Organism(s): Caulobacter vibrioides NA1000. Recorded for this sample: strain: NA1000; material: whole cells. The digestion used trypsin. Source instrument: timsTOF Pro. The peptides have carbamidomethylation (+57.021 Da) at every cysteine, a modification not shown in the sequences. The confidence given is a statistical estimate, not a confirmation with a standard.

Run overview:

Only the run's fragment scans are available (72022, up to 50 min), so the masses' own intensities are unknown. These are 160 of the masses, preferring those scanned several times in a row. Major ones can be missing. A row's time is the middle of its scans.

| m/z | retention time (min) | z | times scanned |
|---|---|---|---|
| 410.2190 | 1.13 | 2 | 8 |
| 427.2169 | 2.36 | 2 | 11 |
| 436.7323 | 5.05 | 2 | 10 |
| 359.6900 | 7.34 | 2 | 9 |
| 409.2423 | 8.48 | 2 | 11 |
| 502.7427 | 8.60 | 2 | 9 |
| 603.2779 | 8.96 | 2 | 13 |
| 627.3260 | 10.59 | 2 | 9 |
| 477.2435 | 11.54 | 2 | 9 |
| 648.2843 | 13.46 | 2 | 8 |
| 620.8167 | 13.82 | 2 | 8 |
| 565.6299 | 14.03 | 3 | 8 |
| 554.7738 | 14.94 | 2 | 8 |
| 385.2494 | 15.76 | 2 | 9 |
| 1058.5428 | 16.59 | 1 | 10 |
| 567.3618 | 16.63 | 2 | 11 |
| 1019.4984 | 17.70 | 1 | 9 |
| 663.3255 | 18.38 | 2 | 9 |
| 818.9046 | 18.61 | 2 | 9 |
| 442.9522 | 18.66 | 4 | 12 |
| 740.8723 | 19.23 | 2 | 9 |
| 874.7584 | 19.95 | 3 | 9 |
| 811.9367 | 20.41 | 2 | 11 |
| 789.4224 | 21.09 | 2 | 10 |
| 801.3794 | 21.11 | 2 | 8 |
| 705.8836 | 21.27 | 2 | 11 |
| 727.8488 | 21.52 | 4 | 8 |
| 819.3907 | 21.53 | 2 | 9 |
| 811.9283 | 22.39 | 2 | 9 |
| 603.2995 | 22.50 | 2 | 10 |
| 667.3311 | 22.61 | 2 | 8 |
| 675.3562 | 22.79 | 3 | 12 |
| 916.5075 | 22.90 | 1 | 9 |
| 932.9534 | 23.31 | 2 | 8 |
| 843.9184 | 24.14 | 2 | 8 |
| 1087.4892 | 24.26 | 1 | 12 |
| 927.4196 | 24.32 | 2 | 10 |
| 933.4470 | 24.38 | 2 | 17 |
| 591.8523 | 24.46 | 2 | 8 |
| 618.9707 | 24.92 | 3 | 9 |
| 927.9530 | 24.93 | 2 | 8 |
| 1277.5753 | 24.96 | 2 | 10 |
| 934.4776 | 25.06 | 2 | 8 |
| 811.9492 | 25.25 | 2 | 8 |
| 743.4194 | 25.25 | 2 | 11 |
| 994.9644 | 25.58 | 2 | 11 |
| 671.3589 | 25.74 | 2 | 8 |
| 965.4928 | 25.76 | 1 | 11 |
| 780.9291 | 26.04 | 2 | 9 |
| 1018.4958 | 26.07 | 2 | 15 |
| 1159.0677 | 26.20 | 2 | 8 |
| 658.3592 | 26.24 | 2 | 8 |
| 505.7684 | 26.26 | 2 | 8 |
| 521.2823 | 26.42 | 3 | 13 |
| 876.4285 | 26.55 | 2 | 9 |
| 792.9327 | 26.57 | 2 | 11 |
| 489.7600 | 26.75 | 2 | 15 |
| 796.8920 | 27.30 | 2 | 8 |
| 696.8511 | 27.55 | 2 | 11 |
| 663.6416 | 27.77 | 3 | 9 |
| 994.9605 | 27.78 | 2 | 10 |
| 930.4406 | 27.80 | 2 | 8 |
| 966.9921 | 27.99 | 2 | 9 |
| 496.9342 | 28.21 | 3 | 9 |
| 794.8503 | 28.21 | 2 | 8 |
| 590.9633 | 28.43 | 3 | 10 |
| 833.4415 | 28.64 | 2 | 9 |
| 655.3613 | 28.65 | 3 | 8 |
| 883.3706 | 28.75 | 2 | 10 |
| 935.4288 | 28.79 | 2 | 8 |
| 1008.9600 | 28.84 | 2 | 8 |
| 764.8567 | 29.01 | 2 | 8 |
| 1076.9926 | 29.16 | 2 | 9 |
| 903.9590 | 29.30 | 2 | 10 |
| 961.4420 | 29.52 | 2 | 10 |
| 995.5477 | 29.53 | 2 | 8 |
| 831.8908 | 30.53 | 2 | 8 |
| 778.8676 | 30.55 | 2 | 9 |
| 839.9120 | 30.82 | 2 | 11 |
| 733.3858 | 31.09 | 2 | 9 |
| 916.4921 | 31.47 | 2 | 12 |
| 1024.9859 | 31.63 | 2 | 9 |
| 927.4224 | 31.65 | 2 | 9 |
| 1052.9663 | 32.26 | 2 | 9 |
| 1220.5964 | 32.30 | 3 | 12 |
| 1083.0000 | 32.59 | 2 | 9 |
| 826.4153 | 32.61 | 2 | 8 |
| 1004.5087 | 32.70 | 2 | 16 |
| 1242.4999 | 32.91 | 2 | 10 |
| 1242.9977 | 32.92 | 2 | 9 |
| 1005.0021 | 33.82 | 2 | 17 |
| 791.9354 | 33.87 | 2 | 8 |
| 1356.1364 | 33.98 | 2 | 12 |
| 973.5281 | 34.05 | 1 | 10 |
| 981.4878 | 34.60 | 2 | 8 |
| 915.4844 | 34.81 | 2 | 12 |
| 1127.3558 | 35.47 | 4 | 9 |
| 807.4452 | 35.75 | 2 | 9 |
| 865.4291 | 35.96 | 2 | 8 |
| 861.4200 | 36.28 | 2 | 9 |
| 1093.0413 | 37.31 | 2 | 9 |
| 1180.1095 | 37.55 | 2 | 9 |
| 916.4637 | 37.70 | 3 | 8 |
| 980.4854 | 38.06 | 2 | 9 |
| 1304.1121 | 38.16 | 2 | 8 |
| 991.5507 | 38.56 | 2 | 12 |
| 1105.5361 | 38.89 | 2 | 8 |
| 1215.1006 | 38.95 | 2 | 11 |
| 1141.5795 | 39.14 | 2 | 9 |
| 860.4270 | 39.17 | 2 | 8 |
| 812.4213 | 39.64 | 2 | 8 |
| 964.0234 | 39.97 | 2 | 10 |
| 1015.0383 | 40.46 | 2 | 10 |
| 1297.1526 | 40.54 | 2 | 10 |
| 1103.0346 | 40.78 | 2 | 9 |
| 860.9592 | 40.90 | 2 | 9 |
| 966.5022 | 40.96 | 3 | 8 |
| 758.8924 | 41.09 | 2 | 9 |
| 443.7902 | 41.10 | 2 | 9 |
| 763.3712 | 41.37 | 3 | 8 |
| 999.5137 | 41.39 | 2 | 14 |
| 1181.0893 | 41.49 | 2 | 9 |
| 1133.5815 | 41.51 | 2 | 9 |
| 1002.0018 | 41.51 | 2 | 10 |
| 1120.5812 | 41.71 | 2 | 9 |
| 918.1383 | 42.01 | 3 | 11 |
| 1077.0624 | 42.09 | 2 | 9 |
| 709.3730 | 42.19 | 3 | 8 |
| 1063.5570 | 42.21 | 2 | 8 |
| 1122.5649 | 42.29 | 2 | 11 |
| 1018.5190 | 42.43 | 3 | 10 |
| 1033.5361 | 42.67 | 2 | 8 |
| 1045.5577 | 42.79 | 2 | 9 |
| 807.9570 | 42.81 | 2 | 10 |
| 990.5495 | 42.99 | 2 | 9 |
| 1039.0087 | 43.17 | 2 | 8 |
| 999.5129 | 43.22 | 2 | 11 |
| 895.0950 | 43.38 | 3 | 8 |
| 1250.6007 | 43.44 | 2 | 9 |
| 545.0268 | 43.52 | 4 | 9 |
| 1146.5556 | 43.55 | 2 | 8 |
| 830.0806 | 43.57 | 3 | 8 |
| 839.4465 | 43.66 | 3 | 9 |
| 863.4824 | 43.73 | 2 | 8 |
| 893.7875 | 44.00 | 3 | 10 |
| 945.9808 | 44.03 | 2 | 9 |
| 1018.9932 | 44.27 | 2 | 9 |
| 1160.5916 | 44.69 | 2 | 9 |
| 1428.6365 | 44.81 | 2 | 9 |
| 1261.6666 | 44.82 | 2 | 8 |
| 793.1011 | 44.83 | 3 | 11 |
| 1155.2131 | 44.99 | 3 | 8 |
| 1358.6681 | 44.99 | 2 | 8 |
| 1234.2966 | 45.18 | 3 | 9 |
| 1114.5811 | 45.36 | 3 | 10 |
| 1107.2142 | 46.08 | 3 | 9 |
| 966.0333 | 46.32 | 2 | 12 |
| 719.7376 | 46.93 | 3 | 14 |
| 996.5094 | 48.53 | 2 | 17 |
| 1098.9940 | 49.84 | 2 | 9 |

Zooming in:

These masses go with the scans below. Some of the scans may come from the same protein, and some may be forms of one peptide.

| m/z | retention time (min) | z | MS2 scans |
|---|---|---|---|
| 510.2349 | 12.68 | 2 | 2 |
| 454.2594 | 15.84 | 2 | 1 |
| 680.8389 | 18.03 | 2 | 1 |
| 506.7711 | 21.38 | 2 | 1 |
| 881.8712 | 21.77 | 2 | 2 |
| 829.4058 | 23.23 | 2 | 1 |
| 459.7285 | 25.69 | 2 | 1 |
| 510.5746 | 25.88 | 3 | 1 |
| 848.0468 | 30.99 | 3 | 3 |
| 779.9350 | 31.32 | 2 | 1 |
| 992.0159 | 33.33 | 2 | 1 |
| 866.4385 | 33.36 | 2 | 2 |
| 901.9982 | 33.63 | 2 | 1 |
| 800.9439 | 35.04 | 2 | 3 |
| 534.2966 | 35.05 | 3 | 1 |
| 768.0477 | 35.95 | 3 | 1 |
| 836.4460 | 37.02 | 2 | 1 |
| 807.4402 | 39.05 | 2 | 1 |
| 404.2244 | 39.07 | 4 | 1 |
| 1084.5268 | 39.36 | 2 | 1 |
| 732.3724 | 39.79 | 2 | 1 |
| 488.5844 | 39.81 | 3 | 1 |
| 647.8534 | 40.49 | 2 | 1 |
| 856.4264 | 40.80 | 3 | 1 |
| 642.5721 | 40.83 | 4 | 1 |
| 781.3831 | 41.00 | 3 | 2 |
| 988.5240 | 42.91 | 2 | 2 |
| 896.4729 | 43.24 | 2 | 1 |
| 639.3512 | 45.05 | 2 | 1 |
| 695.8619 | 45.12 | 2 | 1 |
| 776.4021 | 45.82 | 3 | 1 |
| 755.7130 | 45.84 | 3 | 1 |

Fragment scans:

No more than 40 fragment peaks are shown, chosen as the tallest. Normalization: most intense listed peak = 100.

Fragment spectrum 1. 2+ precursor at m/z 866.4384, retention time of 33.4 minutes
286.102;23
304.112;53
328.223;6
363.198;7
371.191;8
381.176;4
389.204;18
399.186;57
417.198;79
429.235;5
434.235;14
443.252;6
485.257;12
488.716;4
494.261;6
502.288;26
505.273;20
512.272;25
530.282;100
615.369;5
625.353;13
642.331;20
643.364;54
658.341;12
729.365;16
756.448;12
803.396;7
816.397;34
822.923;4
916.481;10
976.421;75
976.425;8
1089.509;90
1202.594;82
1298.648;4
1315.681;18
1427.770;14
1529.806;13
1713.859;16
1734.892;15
Ion assignments: y3+ (363.20), y4+ (434.24), y5+ (505.27), y6+ (642.33), y7+ (729.37), y8+ (816.40), y9+ (976.43), y9++ (488.72), y10+ (1089.51), y11+ (1202.59), y12+ (1315.68), y12++ (658.34), y14+ (1529.81), y15++ (822.92), b3+ (304.11), b4+ (417.20), b5+ (530.28), b6+ (643.36), b7+ (756.45), b8+ (916.48), b12+ (1298.65), b3-H2O+ (286.10), b4-H2O+ (399.19), b5-H2O+ (512.27), b6-H2O+ (625.35), a4+ (389.20), a5+ (502.29), a6+ (615.37), int. TLI (328.22), int. DTLI (443.25)
Peptide call: SDTLIILCSSHAATSR
P(correct): 0.99

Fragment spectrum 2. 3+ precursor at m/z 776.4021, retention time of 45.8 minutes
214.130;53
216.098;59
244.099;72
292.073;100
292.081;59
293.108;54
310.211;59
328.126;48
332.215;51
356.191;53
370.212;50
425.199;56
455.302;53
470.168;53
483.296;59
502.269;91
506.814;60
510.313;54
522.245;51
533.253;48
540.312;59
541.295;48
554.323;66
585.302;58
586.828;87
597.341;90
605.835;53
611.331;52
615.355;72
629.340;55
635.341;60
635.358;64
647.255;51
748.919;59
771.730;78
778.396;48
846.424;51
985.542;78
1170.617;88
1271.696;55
Ion assignments: y4+ (502.27), y5+ (615.36), y9+ (985.54), y11+ (1170.62), y12++ (635.36), y15++ (748.92), b2+ (292.08), b5+ (647.26), int. NQI (356.19)
Peptide call: MCNQIAIAGVVQGVAEALHFAK
P(correct): 0.90

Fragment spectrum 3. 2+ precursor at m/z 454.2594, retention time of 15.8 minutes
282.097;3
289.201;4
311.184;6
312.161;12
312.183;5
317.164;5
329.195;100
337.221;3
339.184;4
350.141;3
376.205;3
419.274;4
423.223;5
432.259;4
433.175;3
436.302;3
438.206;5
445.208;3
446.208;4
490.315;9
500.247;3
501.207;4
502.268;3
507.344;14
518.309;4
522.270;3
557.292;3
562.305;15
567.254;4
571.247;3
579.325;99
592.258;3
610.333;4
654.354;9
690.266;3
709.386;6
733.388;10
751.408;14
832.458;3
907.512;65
Ion assignments: y3+ (329.20), y6+ (654.35), y7+ (751.41), y7++ (376.21), b5+ (579.33), b7+ (733.39), y3-H2O+ (311.18), y3-NH3+ (312.16), b5-NH3+ (562.31), parent+ (907.51), int. PPID (423.22)
Peptide call: RPPIDPGR
P(correct): 0.98

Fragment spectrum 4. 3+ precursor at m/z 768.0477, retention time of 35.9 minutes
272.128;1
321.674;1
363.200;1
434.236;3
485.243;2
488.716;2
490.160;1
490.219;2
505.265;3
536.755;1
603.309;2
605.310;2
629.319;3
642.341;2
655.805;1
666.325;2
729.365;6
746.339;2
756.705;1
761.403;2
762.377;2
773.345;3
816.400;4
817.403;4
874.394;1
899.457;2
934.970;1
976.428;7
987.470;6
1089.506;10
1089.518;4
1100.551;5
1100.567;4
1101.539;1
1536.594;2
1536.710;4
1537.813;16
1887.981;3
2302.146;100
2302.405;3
Compared with scan 1, this peptide measures about 570.26 Da heavier. Shared peaks include that scan's y4+, y5+, y6+, y7+, y8+, y9+, y9++ and y10+. Moved by the same mass: that scan's b4+ to 987.47 (b9+ here), b5+ to 1100.55 (b10+ here).
Ion assignments: y3+ (363.20), y4+ (434.24), y5+ (505.27), y6+ (642.34), y6++ (321.67), y7+ (729.37), y8+ (816.40), y9+ (976.43), y9++ (488.72), y10+ (1089.51), y17+ (1887.98), b7+ (773.35), b8+ (874.39), b9+ (987.47), b10+ (1100.55), b16++ (899.46), b17++ (934.97), y10-NH3++ (536.76), b9-H2O++ (485.24), parent-NH3+++ (762.38), parent+ (2302.15)
Peptide call: DALDRSDTLIILCSSHAATSR
P(correct): 0.90

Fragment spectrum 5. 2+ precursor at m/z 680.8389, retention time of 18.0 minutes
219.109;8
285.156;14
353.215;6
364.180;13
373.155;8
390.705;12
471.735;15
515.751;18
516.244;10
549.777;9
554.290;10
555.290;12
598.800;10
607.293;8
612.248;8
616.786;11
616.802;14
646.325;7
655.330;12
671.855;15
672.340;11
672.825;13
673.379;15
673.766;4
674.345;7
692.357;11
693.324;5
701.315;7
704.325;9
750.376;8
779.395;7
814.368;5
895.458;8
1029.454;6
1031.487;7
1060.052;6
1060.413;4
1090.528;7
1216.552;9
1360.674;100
Ion assignments: y4+ (555.29), y5+ (692.36), y6+ (779.40), y7++ (471.74), b2+ (219.11), y5-H2O+ (674.35), parent-NH3++ (672.34), parent+ (1360.67)
Peptide call: AFISYSHHDRK
P(correct): 0.99

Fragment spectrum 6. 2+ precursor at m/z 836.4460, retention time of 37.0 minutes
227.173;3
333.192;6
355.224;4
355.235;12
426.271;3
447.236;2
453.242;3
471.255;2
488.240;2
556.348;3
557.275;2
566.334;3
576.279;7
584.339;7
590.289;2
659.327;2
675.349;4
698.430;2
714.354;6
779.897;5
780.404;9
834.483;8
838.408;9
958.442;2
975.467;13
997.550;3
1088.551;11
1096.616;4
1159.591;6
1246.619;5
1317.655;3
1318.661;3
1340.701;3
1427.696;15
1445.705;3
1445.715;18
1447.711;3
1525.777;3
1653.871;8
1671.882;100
Ion assignments: y2+ (333.19), y3+ (447.24), y4+ (576.28), y5+ (675.35), y6+ (838.41), y7+ (975.47), y7++ (488.24), y8+ (1088.55), y9+ (1159.59), y10+ (1246.62), y11+ (1317.66), y11++ (659.33), y12+ (1445.72), y13++ (779.90), b2+ (227.17), b3+ (355.24), b4+ (426.27), b6+ (584.34), b8+ (834.48), b9+ (997.55), b10+ (1096.62), b13+ (1525.78), y7-NH3+ (958.44), y12-H2O+ (1427.70), y12-H2O++ (714.35), b6-H2O+ (566.33), a6+ (556.35), parent+ (1671.88), y13++ isotope (780.40), y11+ isotope (1318.66)
Peptide call: ILQASALHYVENWK
P(correct): 0.99

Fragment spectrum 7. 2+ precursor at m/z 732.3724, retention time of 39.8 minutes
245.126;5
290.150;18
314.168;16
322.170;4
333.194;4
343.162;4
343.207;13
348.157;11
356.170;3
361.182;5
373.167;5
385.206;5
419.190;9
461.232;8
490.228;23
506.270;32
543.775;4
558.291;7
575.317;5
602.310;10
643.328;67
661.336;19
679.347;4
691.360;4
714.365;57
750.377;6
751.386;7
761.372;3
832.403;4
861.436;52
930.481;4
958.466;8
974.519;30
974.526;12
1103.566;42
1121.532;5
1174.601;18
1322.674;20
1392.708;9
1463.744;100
Ion assignments: y3+ (343.21), y4+ (506.27), y5+ (643.33), y6+ (714.37), y7+ (861.44), y8+ (974.52), y9+ (1103.57), y10+ (1174.60), y11++ (661.34), y12+ (1392.71), b3+ (290.15), b4+ (361.18), b5+ (490.23), b7+ (750.38), b9+ (958.47), b10+ (1121.53), y9-NH3++ (543.78), a4+ (333.19), a9+ (930.48), parent+ (1463.74), int. AEL (314.17), int. FAE (348.16), int. FAH (356.17), int. AFAE (419.19)
Peptide call: AAFAELFAHYAPR
P(correct): 0.99

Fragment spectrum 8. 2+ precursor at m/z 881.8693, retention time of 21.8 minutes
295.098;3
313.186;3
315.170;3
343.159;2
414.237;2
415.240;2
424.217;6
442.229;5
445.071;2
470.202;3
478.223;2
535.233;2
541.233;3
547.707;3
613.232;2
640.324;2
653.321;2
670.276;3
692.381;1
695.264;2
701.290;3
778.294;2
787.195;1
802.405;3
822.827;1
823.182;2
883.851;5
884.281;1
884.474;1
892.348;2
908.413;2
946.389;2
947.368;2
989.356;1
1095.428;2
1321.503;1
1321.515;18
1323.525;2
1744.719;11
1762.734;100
Ion assignments: y11+ (1321.52), b4+ (343.16), b5+ (442.23), y8-NH3+ (989.36), y15-NH3++ (822.83), b5-H2O+ (424.22), a5+ (414.24), parent+ (1762.73)
Peptide call: TPGSVPMSDHDDAYDR
P(correct): 0.60

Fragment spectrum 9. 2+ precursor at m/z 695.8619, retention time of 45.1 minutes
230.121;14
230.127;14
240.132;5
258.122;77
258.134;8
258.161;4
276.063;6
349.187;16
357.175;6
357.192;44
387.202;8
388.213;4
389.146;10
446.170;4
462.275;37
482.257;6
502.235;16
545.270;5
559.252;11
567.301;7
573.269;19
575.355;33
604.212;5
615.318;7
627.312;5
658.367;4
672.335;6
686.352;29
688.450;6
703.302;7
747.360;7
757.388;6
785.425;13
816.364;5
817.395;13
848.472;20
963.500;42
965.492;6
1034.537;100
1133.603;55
Ion assignments: y3+ (349.19), y4+ (462.28), y5+ (575.36), y6+ (688.45), y7+ (848.47), y8+ (963.50), y8++ (482.26), y9+ (1034.54), y10+ (1133.60), y10++ (567.30), b2+ (258.12), b3+ (357.19), b7+ (816.36), a2+ (230.13), int. DC (276.06), int. DCL (389.15), int. VADC (446.17), int. DCLL (502.24)
Peptide call: AWVADCLLLMAK
P(correct): 0.99

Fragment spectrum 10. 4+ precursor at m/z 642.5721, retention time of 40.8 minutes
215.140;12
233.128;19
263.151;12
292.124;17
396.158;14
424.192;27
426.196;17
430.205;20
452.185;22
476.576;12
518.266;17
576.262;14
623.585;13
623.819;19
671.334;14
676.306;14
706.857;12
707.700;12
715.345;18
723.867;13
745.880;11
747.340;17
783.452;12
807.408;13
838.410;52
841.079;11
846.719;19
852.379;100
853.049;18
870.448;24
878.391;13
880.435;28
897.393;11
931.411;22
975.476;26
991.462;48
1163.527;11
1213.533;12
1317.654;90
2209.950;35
Compared with scan 6, this peptide measures about 895.38 Da heavier. The peaks in common include scan 6's y6+, y7+ and y11+.
Ion assignments: y6+ (838.41), y7+ (975.48), y10++ (623.82), y11+ (1317.65), b19+++ (707.70), y3-NH3+ (430.21), b6-H2O+ (676.31), b7-H2O+ (747.34), b8-H2O+ (878.39), b9-H2O+ (991.46), a2+ (215.14)
Peptide call: EIGEQHAMILQASALHYVENWK
P(correct): 0.60

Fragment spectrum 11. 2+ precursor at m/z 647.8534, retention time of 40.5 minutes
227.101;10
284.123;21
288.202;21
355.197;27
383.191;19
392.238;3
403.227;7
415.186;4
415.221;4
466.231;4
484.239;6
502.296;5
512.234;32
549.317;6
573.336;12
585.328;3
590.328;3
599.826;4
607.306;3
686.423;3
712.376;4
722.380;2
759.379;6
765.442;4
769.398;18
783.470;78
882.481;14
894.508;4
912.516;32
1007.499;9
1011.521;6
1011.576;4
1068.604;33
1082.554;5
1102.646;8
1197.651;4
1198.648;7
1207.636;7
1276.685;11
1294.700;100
Ion assignments: y2+ (288.20), y3+ (403.23), y4+ (502.30), y5+ (573.34), y6+ (686.42), y7+ (783.47), y7++ (392.24), y8+ (912.52), y9+ (1011.58), y10+ (1068.60), y11+ (1197.65), b2+ (227.10), b3+ (284.12), b4+ (383.19), b5+ (512.23), b7+ (722.38), b10+ (1007.50), y8-H2O+ (894.51), y11-H2O++ (590.33), a4+ (355.20), a5+ (484.24), parent+ (1294.70)
Peptide call: PEGVEPLAVDLR
P(correct): 0.99

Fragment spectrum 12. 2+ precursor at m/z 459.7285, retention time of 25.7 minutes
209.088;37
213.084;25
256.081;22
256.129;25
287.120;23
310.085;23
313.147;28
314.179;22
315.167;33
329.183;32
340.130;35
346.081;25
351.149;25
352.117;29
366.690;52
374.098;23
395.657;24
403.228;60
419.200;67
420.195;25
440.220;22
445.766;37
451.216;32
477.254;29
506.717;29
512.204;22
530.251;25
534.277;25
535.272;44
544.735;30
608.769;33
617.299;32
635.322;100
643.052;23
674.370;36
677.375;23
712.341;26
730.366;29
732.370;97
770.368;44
Ion assignments: y4+ (403.23), y5+ (534.28), y6+ (635.32), y7+ (732.37), y7++ (366.69), y3-NH3+ (315.17), y6-H2O+ (617.30), parent-NH3++ (451.22)
Peptide call: WPTMAQGK
P(correct): 0.98

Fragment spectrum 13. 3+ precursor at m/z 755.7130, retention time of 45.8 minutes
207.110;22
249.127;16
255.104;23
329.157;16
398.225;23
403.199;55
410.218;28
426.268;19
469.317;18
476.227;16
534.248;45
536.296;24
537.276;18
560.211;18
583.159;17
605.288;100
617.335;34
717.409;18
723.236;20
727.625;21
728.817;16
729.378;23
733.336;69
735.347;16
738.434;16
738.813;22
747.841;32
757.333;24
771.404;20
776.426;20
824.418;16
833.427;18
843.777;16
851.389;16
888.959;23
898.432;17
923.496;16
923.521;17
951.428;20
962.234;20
Ion assignments: y4+ (403.20), y5+ (534.25), y6+ (605.29), y7+ (733.34), b9+ (923.52), y3-NH3+ (329.16)
Peptide call: LPATALIDQFYAEVQAMGGNR
P(correct): 0.90

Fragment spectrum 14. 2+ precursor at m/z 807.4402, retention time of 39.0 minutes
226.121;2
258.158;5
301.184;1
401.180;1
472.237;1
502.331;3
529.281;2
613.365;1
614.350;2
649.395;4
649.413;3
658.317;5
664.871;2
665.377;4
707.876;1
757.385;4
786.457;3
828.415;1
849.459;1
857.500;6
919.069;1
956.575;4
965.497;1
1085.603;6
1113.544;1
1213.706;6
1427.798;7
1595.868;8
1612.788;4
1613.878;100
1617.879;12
Ion assignments: y4+ (502.33), y5+ (649.40), y6+ (786.46), y7+ (857.50), y8+ (956.58), y9+ (1085.60), y10+ (1213.71), y11++ (664.87), y12+ (1427.80), b3+ (401.18), b4+ (529.28), b5+ (658.32), b6+ (757.39), b7+ (828.42), b8+ (965.50), a2+ (258.16), parent+ (1613.88), int. VDKE (472.24), y11++ isotope (665.38)
Peptide call: WVDKEVAHFLTLR
P(correct): 0.99

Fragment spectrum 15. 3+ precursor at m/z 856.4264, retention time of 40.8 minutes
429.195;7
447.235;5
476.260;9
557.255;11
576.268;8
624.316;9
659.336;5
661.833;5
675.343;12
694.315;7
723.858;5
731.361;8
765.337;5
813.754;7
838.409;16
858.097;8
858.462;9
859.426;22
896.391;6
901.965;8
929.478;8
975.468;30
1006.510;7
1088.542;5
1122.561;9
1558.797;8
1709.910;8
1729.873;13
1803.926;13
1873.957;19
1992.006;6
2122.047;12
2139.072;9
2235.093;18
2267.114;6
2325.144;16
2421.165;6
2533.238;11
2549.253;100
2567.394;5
Against scan 6, this peptide measures about 895.38 Da heavier. Recurring here: scan 6's y3+, y5+, y6+, y7+, y8+ and y11++. Shifted by that mass: scan 6's b2+ to 1122.56 (b10+ here), b8+ to 1729.87 (b16+ here), b10+ to 1992.01 (b18+ here), b13+ to 2421.17 (b21+ here).
Ion assignments: y3+ (447.24), y5+ (675.34), y6+ (838.41), y7+ (975.47), y8+ (1088.54), y11++ (659.34), y13+ (1558.80), y15++ (901.97), y16+ (1873.96), y18+ (2139.07), y20+ (2325.14), b4+ (429.20), b5+ (557.26), b6+ (694.32), b8+ (896.39), b10+ (1122.56), b16+ (1729.87), b18+ (1992.01), b20+ (2235.09), b21+ (2421.17), y18-NH3+ (2122.05), b14-H2O++ (731.36)
Peptide call: EIGEQHAMILQASALHYVENWK
P(correct): 0.99

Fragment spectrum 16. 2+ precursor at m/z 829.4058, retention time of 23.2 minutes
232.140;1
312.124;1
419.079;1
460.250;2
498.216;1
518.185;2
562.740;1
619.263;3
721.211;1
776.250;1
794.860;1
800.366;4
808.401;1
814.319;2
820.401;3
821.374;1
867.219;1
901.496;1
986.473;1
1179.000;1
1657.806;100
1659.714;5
Ion assignments: y2+ (232.14), y4+ (460.25), b9+ (986.47), parent-H2O++ (820.40), parent+ (1657.81)
Peptide call: KGQEGGSWRPDLDGR
P(correct): 0.60

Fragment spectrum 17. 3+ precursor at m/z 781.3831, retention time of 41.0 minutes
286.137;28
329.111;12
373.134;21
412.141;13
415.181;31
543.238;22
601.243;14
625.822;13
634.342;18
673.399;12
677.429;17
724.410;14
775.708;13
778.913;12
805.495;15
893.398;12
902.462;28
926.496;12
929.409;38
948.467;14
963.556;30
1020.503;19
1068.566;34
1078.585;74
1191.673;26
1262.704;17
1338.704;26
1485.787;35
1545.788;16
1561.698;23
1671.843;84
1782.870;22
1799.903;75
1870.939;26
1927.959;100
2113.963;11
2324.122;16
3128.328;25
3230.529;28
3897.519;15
Ion assignments: y6+ (724.41), y8+ (926.50), y10+ (1068.57), y12++ (634.34), y13+ (1338.70), y14+ (1485.79), y15++ (778.91), y16+ (1671.84), y17+ (1799.90), y18+ (1870.94), y19+ (1927.96), b3+ (286.14), b4+ (415.18), b6+ (543.24), y12-NH3++ (625.82), y17-NH3+ (1782.87), y20-NH3++ (1020.50), parent-NH3+++ (775.71)
Peptide call: GDLEGAQDAFAQAAATTHALVER
P(correct): 0.99

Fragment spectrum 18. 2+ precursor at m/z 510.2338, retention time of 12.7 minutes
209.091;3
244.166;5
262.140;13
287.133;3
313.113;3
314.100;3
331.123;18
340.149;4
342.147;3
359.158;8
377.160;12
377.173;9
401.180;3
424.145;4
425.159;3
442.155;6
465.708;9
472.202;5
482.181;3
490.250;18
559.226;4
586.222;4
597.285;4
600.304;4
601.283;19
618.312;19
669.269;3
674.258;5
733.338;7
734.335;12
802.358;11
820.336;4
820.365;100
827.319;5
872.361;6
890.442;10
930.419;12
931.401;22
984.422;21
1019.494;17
Ion assignments: y2+ (262.14), y3+ (377.17), y4+ (490.25), y5+ (618.31), y6+ (733.34), y7+ (820.37), b3+ (287.13), y3-H2O+ (359.16), y5-H2O+ (600.30), y5-NH3+ (601.28), y7-H2O+ (802.36), y8-H2O+ (930.42), y8-NH3+ (931.40), y8-H2O++ (465.71), int. QSD-H2O (313.11), int. QSD (331.12), int. DQLD (472.20)
Peptide call: AQSDQLDDK
P(correct): 0.99

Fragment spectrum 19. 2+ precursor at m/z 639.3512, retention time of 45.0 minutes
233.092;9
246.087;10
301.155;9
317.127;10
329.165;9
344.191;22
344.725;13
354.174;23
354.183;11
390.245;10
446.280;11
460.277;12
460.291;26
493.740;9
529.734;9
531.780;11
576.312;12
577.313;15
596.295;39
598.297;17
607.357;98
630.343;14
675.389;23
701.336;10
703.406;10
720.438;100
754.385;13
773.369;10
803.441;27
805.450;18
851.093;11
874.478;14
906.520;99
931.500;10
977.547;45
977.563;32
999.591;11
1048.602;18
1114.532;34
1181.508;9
Ion assignments: y4+ (460.29), y5+ (607.36), y6+ (720.44), y7+ (906.52), y8+ (977.56), y9+ (1048.60), b4+ (301.16), y6-NH3+ (703.41), b5-H2O+ (354.17), parent-H2O++ (630.34), int. AAW (329.17)
Peptide call: ASAAAWIFTIAR
P(correct): 0.99

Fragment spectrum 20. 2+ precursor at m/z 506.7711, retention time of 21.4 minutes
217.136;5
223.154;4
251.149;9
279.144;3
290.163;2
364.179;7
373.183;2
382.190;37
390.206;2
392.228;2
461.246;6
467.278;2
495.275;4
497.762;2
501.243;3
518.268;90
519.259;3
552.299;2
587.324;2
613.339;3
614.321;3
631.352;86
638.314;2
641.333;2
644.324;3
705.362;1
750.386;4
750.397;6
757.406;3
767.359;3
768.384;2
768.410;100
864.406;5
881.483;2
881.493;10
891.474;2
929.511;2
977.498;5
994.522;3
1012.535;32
Ion assignments: y3+ (390.21), y4+ (461.25), y5+ (518.27), y6+ (631.35), y7+ (768.41), y8+ (881.49), b3+ (382.19), b4+ (495.28), b5+ (552.30), y3-NH3+ (373.18), y5-NH3+ (501.24), y6-H2O+ (613.34), y6-NH3+ (614.32), y7-H2O+ (750.40), b3-H2O+ (364.18), a2+ (217.14), a4+ (467.28), parent-H2O++ (497.76), parent+ (1012.54), int. IH-CO (223.15), int. IH (251.15)
Peptide call: MIHLGANTR
P(correct): 0.99

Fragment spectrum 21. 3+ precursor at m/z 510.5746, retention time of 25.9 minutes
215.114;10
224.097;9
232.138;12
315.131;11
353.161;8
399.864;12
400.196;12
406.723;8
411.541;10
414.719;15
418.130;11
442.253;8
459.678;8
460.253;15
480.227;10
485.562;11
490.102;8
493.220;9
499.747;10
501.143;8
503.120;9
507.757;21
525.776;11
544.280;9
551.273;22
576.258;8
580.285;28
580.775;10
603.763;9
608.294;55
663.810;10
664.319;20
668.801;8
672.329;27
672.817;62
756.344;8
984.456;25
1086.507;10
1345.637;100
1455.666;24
Ion assignments: y2+ (232.14), y4+ (460.25), y6+ (672.33), y7++ (414.72), y8++ (507.76), y9++ (551.27), y11++ (608.29), y12++ (672.82), b3+ (315.13), y2-NH3+ (215.11), y12-H2O++ (663.81), y13-NH3+ (1455.67)
Peptide call: GQEGGSWRPDLDGR
P(correct): 0.99

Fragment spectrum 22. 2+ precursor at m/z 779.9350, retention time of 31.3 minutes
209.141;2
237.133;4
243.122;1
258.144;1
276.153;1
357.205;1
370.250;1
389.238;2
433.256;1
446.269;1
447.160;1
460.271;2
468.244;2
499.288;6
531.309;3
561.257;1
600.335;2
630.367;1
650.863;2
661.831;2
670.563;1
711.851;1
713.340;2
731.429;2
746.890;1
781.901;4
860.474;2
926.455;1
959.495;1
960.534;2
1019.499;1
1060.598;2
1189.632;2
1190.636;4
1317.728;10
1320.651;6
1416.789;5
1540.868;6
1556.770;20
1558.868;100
Ion assignments: y2+ (276.15), y3+ (389.24), y4+ (460.27), y5+ (531.31), y7+ (731.43), y8+ (860.47), y10+ (1060.60), y11+ (1189.63), y12+ (1317.73), y13+ (1416.79), b4+ (370.25), b5+ (499.29), b6+ (600.34), y2-H2O+ (258.14), y12-NH3++ (650.86), parent+ (1558.87)
Peptide call: AAVKETVETVAALEK
P(correct): 0.99

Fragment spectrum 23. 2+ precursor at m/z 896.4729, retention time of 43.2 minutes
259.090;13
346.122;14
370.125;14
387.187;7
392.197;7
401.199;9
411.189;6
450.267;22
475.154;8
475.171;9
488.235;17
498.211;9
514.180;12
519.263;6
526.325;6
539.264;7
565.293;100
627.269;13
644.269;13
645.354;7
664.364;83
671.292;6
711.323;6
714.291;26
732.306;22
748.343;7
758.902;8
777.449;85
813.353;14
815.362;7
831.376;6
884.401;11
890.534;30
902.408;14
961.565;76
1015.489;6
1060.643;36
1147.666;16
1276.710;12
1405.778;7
Ion assignments: y4+ (450.27), y5+ (565.29), y6+ (664.36), y7+ (777.45), y8+ (890.53), y9+ (961.57), y10+ (1060.64), y11+ (1147.67), y12+ (1276.71), y13+ (1405.78), b4+ (387.19), b7+ (732.31), b8+ (831.38), b9+ (902.41), b10+ (1015.49), y14-H2O++ (758.90), b5-H2O+ (498.21), b6-H2O+ (627.27), b7-H2O+ (714.29), b8-H2O+ (813.35), b9-H2O+ (884.40), int. EE (259.09), int. SEE (346.12)
Peptide call: GLSEEESVALLVN[Deamidated]GFVK
P(correct): 0.99

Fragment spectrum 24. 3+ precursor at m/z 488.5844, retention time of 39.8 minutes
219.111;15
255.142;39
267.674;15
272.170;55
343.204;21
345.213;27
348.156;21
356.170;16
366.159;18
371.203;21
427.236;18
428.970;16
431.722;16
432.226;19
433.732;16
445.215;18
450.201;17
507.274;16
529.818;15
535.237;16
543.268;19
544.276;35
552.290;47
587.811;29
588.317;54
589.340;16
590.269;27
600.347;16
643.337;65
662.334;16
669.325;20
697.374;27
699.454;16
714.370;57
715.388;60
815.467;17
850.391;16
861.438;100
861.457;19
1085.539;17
The same neutral mass as scan 7, at another charge and at about the same time. Shared peaks include scan 7's y3+, y5+, y6+ and y7+.
Ion assignments: y2+ (272.17), y3+ (343.20), y5+ (643.34), y6+ (714.37), y7+ (861.44), y9++ (552.29), y10++ (587.81), y2-NH3+ (255.14), y9-H2O+ (1085.54), int. FAE (348.16), int. FAH (356.17)
Peptide call: AAFAELFAHYAPR
P(correct): 0.99

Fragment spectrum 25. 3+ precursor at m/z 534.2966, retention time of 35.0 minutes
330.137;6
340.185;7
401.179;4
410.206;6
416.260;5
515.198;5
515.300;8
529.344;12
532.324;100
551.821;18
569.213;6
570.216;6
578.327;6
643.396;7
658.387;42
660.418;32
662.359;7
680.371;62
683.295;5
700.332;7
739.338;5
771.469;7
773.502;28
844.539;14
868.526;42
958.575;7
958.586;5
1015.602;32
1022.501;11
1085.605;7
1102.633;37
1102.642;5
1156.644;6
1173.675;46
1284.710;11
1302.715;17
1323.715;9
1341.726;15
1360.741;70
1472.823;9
Ion assignments: y4+ (532.32), y5+ (660.42), y6+ (773.50), y7+ (844.54), y8+ (958.59), y9+ (1015.60), y10+ (1102.63), y10++ (551.82), y11+ (1173.68), y12+ (1302.72), y13++ (680.37), y14+ (1472.82), y4-NH3+ (515.30), y5-NH3+ (643.40), y10-NH3+ (1085.61), y11-NH3+ (1156.64), y12-H2O+ (1284.71), y13-H2O+ (1341.73), b5-H2O+ (410.21), b9-H2O+ (739.34)
Peptide call: AGLGEASGNALKPIFR
P(correct): 0.99

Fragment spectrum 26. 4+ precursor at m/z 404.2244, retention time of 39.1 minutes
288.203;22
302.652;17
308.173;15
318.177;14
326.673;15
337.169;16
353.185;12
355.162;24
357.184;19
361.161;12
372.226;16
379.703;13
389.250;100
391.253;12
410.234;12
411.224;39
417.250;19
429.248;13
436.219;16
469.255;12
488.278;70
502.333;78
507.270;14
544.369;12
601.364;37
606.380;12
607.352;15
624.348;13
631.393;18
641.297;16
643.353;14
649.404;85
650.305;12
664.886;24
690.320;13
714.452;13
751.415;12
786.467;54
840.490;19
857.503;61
Same neutral mass as scan 14, at another charge and at about the same time. Recurring here: scan 14's y4+, y5+, y6+ and y7+.
Ion assignments: y2+ (288.20), y3+ (389.25), y4+ (502.33), y5+ (649.40), y6+ (786.47), y7+ (857.50), y7++ (429.25), y10++ (607.35), y3-NH3+ (372.23), y5-H2O+ (631.39), b5-NH3+ (641.30), int. VAH (308.17), int. AHFL (469.26)
Peptide call: WVDKEVAHFLTLR
P(correct): 0.99

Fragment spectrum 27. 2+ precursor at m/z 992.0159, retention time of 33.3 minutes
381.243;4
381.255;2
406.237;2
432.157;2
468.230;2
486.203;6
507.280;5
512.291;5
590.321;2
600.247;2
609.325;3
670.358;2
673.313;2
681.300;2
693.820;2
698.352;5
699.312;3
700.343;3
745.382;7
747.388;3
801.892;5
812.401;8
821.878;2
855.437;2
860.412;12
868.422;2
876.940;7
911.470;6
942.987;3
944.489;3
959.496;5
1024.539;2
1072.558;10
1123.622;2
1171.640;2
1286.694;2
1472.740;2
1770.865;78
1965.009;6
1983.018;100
Ion assignments: y4+ (406.24), y5+ (507.28), y7+ (745.38), y8+ (860.41), y9+ (959.50), y10+ (1072.56), y11+ (1171.64), y16++ (801.89), y18+ (1770.87), b4+ (381.26), b5+ (512.29), b7+ (698.35), b9+ (812.40), b10+ (911.47), b11+ (1024.54), b12+ (1123.62), y6-H2O+ (590.32), y18-H2O++ (876.94), a7+ (670.36), parent+ (1983.02), int. PAMGE (486.20)
Peptide call: VLPAMGEGGVIVDHTTTSAK
P(correct): 0.99

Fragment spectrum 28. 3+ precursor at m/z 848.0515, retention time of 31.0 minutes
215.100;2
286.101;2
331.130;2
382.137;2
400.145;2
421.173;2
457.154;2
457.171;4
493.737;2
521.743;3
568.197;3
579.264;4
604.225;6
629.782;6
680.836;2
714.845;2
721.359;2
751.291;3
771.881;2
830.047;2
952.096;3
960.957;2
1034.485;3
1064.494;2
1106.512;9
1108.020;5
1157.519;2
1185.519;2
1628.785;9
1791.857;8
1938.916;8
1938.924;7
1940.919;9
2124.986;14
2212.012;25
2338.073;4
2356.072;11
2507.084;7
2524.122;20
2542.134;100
Ion assignments: y10++ (521.74), y11+ (1157.52), y11++ (579.26), y12++ (629.78), y14++ (714.85), y16+ (1628.79), y17+ (1791.86), y18+ (1938.92), y19++ (1034.49), y20+ (2124.99), y21+ (2212.01), y21++ (1106.51), y23+ (2356.07), b4+ (331.13), b7+ (604.23), b8+ (751.29), b12+ (1185.52), y18-H2O++ (960.96), y23-H2O+ (2338.07), b5-H2O+ (400.15), b6-H2O+ (457.17), parent+ (2542.13), int. SGEF (421.17)
Peptide call: GEGSSGEFYSIAVTN[Deamidated]GHQQADTGTK
P(correct): 0.75
Other contenders: GEGSSGEFYSIAVTNGHQ[Deamidated]QADTGTK [0.10]; GEGSSGEFYSIAVTNGHQQ[Deamidated]ADTGTK [0.10]

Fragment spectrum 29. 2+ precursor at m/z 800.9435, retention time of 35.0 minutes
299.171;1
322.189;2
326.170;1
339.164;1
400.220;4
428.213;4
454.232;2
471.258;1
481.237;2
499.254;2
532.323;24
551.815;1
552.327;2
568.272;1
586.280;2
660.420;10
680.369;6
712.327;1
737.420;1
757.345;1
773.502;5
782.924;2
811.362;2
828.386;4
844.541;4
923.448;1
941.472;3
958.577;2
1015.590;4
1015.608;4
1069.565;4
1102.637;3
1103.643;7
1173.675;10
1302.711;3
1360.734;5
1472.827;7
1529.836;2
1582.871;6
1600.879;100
The same neutral mass as scan 25, at another charge and at about the same time. The peaks in common include that scan's y8+, y9+, y10+, y10++, y11+, y12+, y13++ and y14+.
Ion assignments: y2+ (322.19), y4+ (532.32), y5+ (660.42), y6+ (773.50), y7+ (844.54), y8+ (958.58), y9+ (1015.61), y10+ (1102.64), y10++ (551.82), y11+ (1173.68), y12+ (1302.71), y13++ (680.37), y14+ (1472.83), y15+ (1529.84), b4+ (299.17), b5+ (428.21), b6+ (499.25), b7+ (586.28), b9+ (757.35), b10+ (828.39), b11+ (941.47), b12+ (1069.57), b6-H2O+ (481.24), b7-H2O+ (568.27), b10-NH3+ (811.36), b11-H2O+ (923.45), a5+ (400.22), a6+ (471.26), parent+ (1600.88)
Peptide call: AGLGEASGNALKPIFR
P(correct): 0.99

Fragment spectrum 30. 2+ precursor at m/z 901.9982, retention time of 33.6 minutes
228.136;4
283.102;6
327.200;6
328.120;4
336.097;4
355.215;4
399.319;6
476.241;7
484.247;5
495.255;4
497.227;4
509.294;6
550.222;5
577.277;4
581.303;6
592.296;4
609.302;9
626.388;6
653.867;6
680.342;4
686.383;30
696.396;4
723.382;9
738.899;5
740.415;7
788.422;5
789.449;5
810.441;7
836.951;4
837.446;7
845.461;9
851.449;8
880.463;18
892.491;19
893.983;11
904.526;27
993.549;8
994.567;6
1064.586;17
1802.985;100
Ion assignments: y6+ (476.24), y8+ (686.38), y10+ (880.46), y11+ (993.55), y12+ (1064.59), y17++ (738.90), y18++ (788.42), y19++ (845.46), b2+ (228.14), b3+ (327.20), b9+ (810.44), y19-NH3++ (836.95), b7-NH3+ (609.30), parent+ (1802.99), y19-NH3++ isotope (837.45)
Peptide call: LNVNGGAIALGHPLGGSGAK
P(correct): 0.90

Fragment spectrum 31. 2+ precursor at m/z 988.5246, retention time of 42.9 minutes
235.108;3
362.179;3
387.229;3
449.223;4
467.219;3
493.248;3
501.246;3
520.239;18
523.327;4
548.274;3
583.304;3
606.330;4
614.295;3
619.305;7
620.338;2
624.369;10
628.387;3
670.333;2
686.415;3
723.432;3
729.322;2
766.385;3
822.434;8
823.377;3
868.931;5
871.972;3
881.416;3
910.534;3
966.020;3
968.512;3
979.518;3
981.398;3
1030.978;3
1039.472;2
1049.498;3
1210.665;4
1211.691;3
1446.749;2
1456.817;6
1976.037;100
Ion assignments: y4+ (523.33), y5+ (624.37), y6+ (723.43), y11+ (1210.67), y13+ (1456.82), b2+ (235.11), b5+ (520.24), b6+ (619.31), b7+ (766.39), b8+ (881.42), b10-H2O+ (1049.50), parent-H2O++ (979.52), parent+ (1976.04)
Peptide call: YAVDAVFDSVSVVTTFKK
P(correct): 0.90

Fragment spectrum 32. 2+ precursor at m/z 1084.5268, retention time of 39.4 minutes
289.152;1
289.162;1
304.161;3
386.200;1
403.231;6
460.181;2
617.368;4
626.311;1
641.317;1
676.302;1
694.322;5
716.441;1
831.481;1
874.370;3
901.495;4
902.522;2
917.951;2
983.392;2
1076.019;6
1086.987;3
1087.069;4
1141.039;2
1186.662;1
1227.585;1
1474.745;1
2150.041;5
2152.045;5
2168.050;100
Ion assignments: y2+ (304.16), y3+ (403.23), y5+ (617.37), y6+ (716.44), y8+ (901.50), y14+ (1474.75), y17++ (917.95), b6+ (694.32), b8+ (983.39), y3-NH3+ (386.20), b6-H2O+ (676.30), parent-NH3++ (1076.02), parent+ (2168.05)
Peptide call: YGLQTMCEGGGLANVTIVER
P(correct): 0.90

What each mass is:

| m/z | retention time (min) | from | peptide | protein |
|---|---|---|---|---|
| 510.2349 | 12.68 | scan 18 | AQSDQLDDK | Tetratricopeptide repeat family protein (A0A0H3C7F9) |
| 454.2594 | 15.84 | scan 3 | RPPIDPGR | Uncharacterized protein (A0A0H3C2R0) |
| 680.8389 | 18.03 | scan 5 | AFISYSHHDRK | Tetratricopeptide repeat family protein (A0A0H3C7F9) |
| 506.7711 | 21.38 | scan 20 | MIHLGANTR | sufB |
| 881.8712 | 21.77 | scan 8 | TPGSVPMSDHDDAYDR (uncertain) | Uncharacterized protein (A0A0H3C2R0), if the peptide is right |
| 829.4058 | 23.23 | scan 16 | KGQEGGSWRPDLDGR (uncertain) | Tetratricopeptide repeat family protein (A0A0H3C7F9), if the peptide is right |
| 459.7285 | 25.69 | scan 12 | WPTMAQGK | 3-hydroxyisobutyrate dehydrogenase (A0A0H3C9X7) |
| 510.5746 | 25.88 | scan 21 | GQEGGSWRPDLDGR | Tetratricopeptide repeat family protein (A0A0H3C7F9) |
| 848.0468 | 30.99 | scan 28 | GEGSSGEFYSIAVTN[Deamidated]GHQQADTGTK (site uncertain) | sufB |
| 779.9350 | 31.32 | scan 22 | AAVKETVETVAALEK | sufB |
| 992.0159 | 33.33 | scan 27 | VLPAMGEGGVIVDHTTTSAK | 3-hydroxyisobutyrate dehydrogenase (A0A0H3C9X7) |
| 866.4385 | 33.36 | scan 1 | SDTLIILCSSHAATSR | Tetratricopeptide repeat family protein (A0A0H3C7F9) |
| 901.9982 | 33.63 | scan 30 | LNVNGGAIALGHPLGGSGAK | 3-ketoacyl-CoA thiolase (A0A0H3C6D4) |
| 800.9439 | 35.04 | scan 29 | AGLGEASGNALKPIFR | Tetratricopeptide repeat family protein (A0A0H3C7F9) |
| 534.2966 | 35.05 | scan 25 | AGLGEASGNALKPIFR | Tetratricopeptide repeat family protein (A0A0H3C7F9) |
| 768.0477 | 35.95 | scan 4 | DALDRSDTLIILCSSHAATSR | Tetratricopeptide repeat family protein (A0A0H3C7F9) |
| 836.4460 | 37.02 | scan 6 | ILQASALHYVENWK | Gamma carbonic anhydrase family protein (A0A0H3CCX8) |
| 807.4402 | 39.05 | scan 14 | WVDKEVAHFLTLR | Tetratricopeptide repeat family protein (A0A0H3C7F9) |
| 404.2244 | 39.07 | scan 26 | WVDKEVAHFLTLR | Tetratricopeptide repeat family protein (A0A0H3C7F9) |
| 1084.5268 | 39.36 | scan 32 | YGLQTMCEGGGLANVTIVER | 3-ketoacyl-CoA thiolase (A0A0H3C6D4) |
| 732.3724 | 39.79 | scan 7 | AAFAELFAHYAPR | RNA polymerase sigma factor (A0A0H3C7K2) |
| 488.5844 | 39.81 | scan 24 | AAFAELFAHYAPR | RNA polymerase sigma factor (A0A0H3C7K2) |
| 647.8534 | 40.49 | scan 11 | PEGVEPLAVDLR | Tetratricopeptide repeat family protein (A0A0H3C7F9) |
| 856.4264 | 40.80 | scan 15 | EIGEQHAMILQASALHYVENWK | Gamma carbonic anhydrase family protein (A0A0H3CCX8) |
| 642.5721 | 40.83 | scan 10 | EIGEQHAMILQASALHYVENWK (uncertain) | Gamma carbonic anhydrase family protein (A0A0H3CCX8), if the peptide is right |
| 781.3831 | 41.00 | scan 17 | GDLEGAQDAFAQAAATTHALVER | Tetratricopeptide repeat family protein (A0A0H3C7F9) |
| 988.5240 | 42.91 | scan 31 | YAVDAVFDSVSVVTTFKK | sufB |
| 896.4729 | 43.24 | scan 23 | GLSEEESVALLVN[Deamidated]GFVK | sufB |
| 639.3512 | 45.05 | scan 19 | ASAAAWIFTIAR | RNA polymerase sigma factor (A0A0H3C7K2) |
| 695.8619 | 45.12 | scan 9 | AWVADCLLLMAK | Tetratricopeptide repeat family protein (A0A0H3C7F9) |
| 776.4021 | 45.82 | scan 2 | MCNQIAIAGVVQGVAEALHFAK | 3-hydroxyisobutyrate dehydrogenase (A0A0H3C9X7) |
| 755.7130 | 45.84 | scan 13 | LPATALIDQFYAEVQAMGGNR | 3-hydroxyisobutyrate dehydrogenase (A0A0H3C9X7) |

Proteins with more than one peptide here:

- Scans 1, 4, 5, 9, 11, 14, 17, 18, 21, 25, 26 and 29: 10 peptides of Tetratricopeptide repeat family protein (CCNA_01479, A0A0H3C7F9). These scans cover residues 9-19, 39-54, 71-104, 136-147, 257-265, 285-307, 419-430 and 547-560 of its 687 residues. Scan 16 may belong here too.
- Scans 2, 12, 13 and 27: 4 peptides of 3-hydroxyisobutyrate dehydrogenase (CCNA_01645, A0A0H3C9X7). These scans cover residues 78-97, 169-190, 217-224 and 252-272 of its 286 residues.
- Scans 6 and 15: 2 peptides of Gamma carbonic anhydrase family protein (CCNA_02726, A0A0H3CCX8). These scans cover residues 145-166 of its 176 residues. Scan 10 may belong here too.
- Scans 7, 19 and 24: 2 peptides of RNA polymerase sigma factor (CCNA_00685, A0A0H3C7K2). These scans cover residues 40-52 and 90-101 of its 205 residues.
- Scans 20, 22, 23, 28 and 31: 5 peptides of ABC transporter-associated protein SufB (sufB, A0A0H3C9H3). These scans cover residues 2-16, 132-149, 330-363 and 446-462 of its 489 residues.
- Scans 30 and 32: 2 peptides of 3-ketoacyl-CoA thiolase (CCNA_00820, A0A0H3C6D4). These scans cover residues 335-354 and 370-389 of its 390 residues.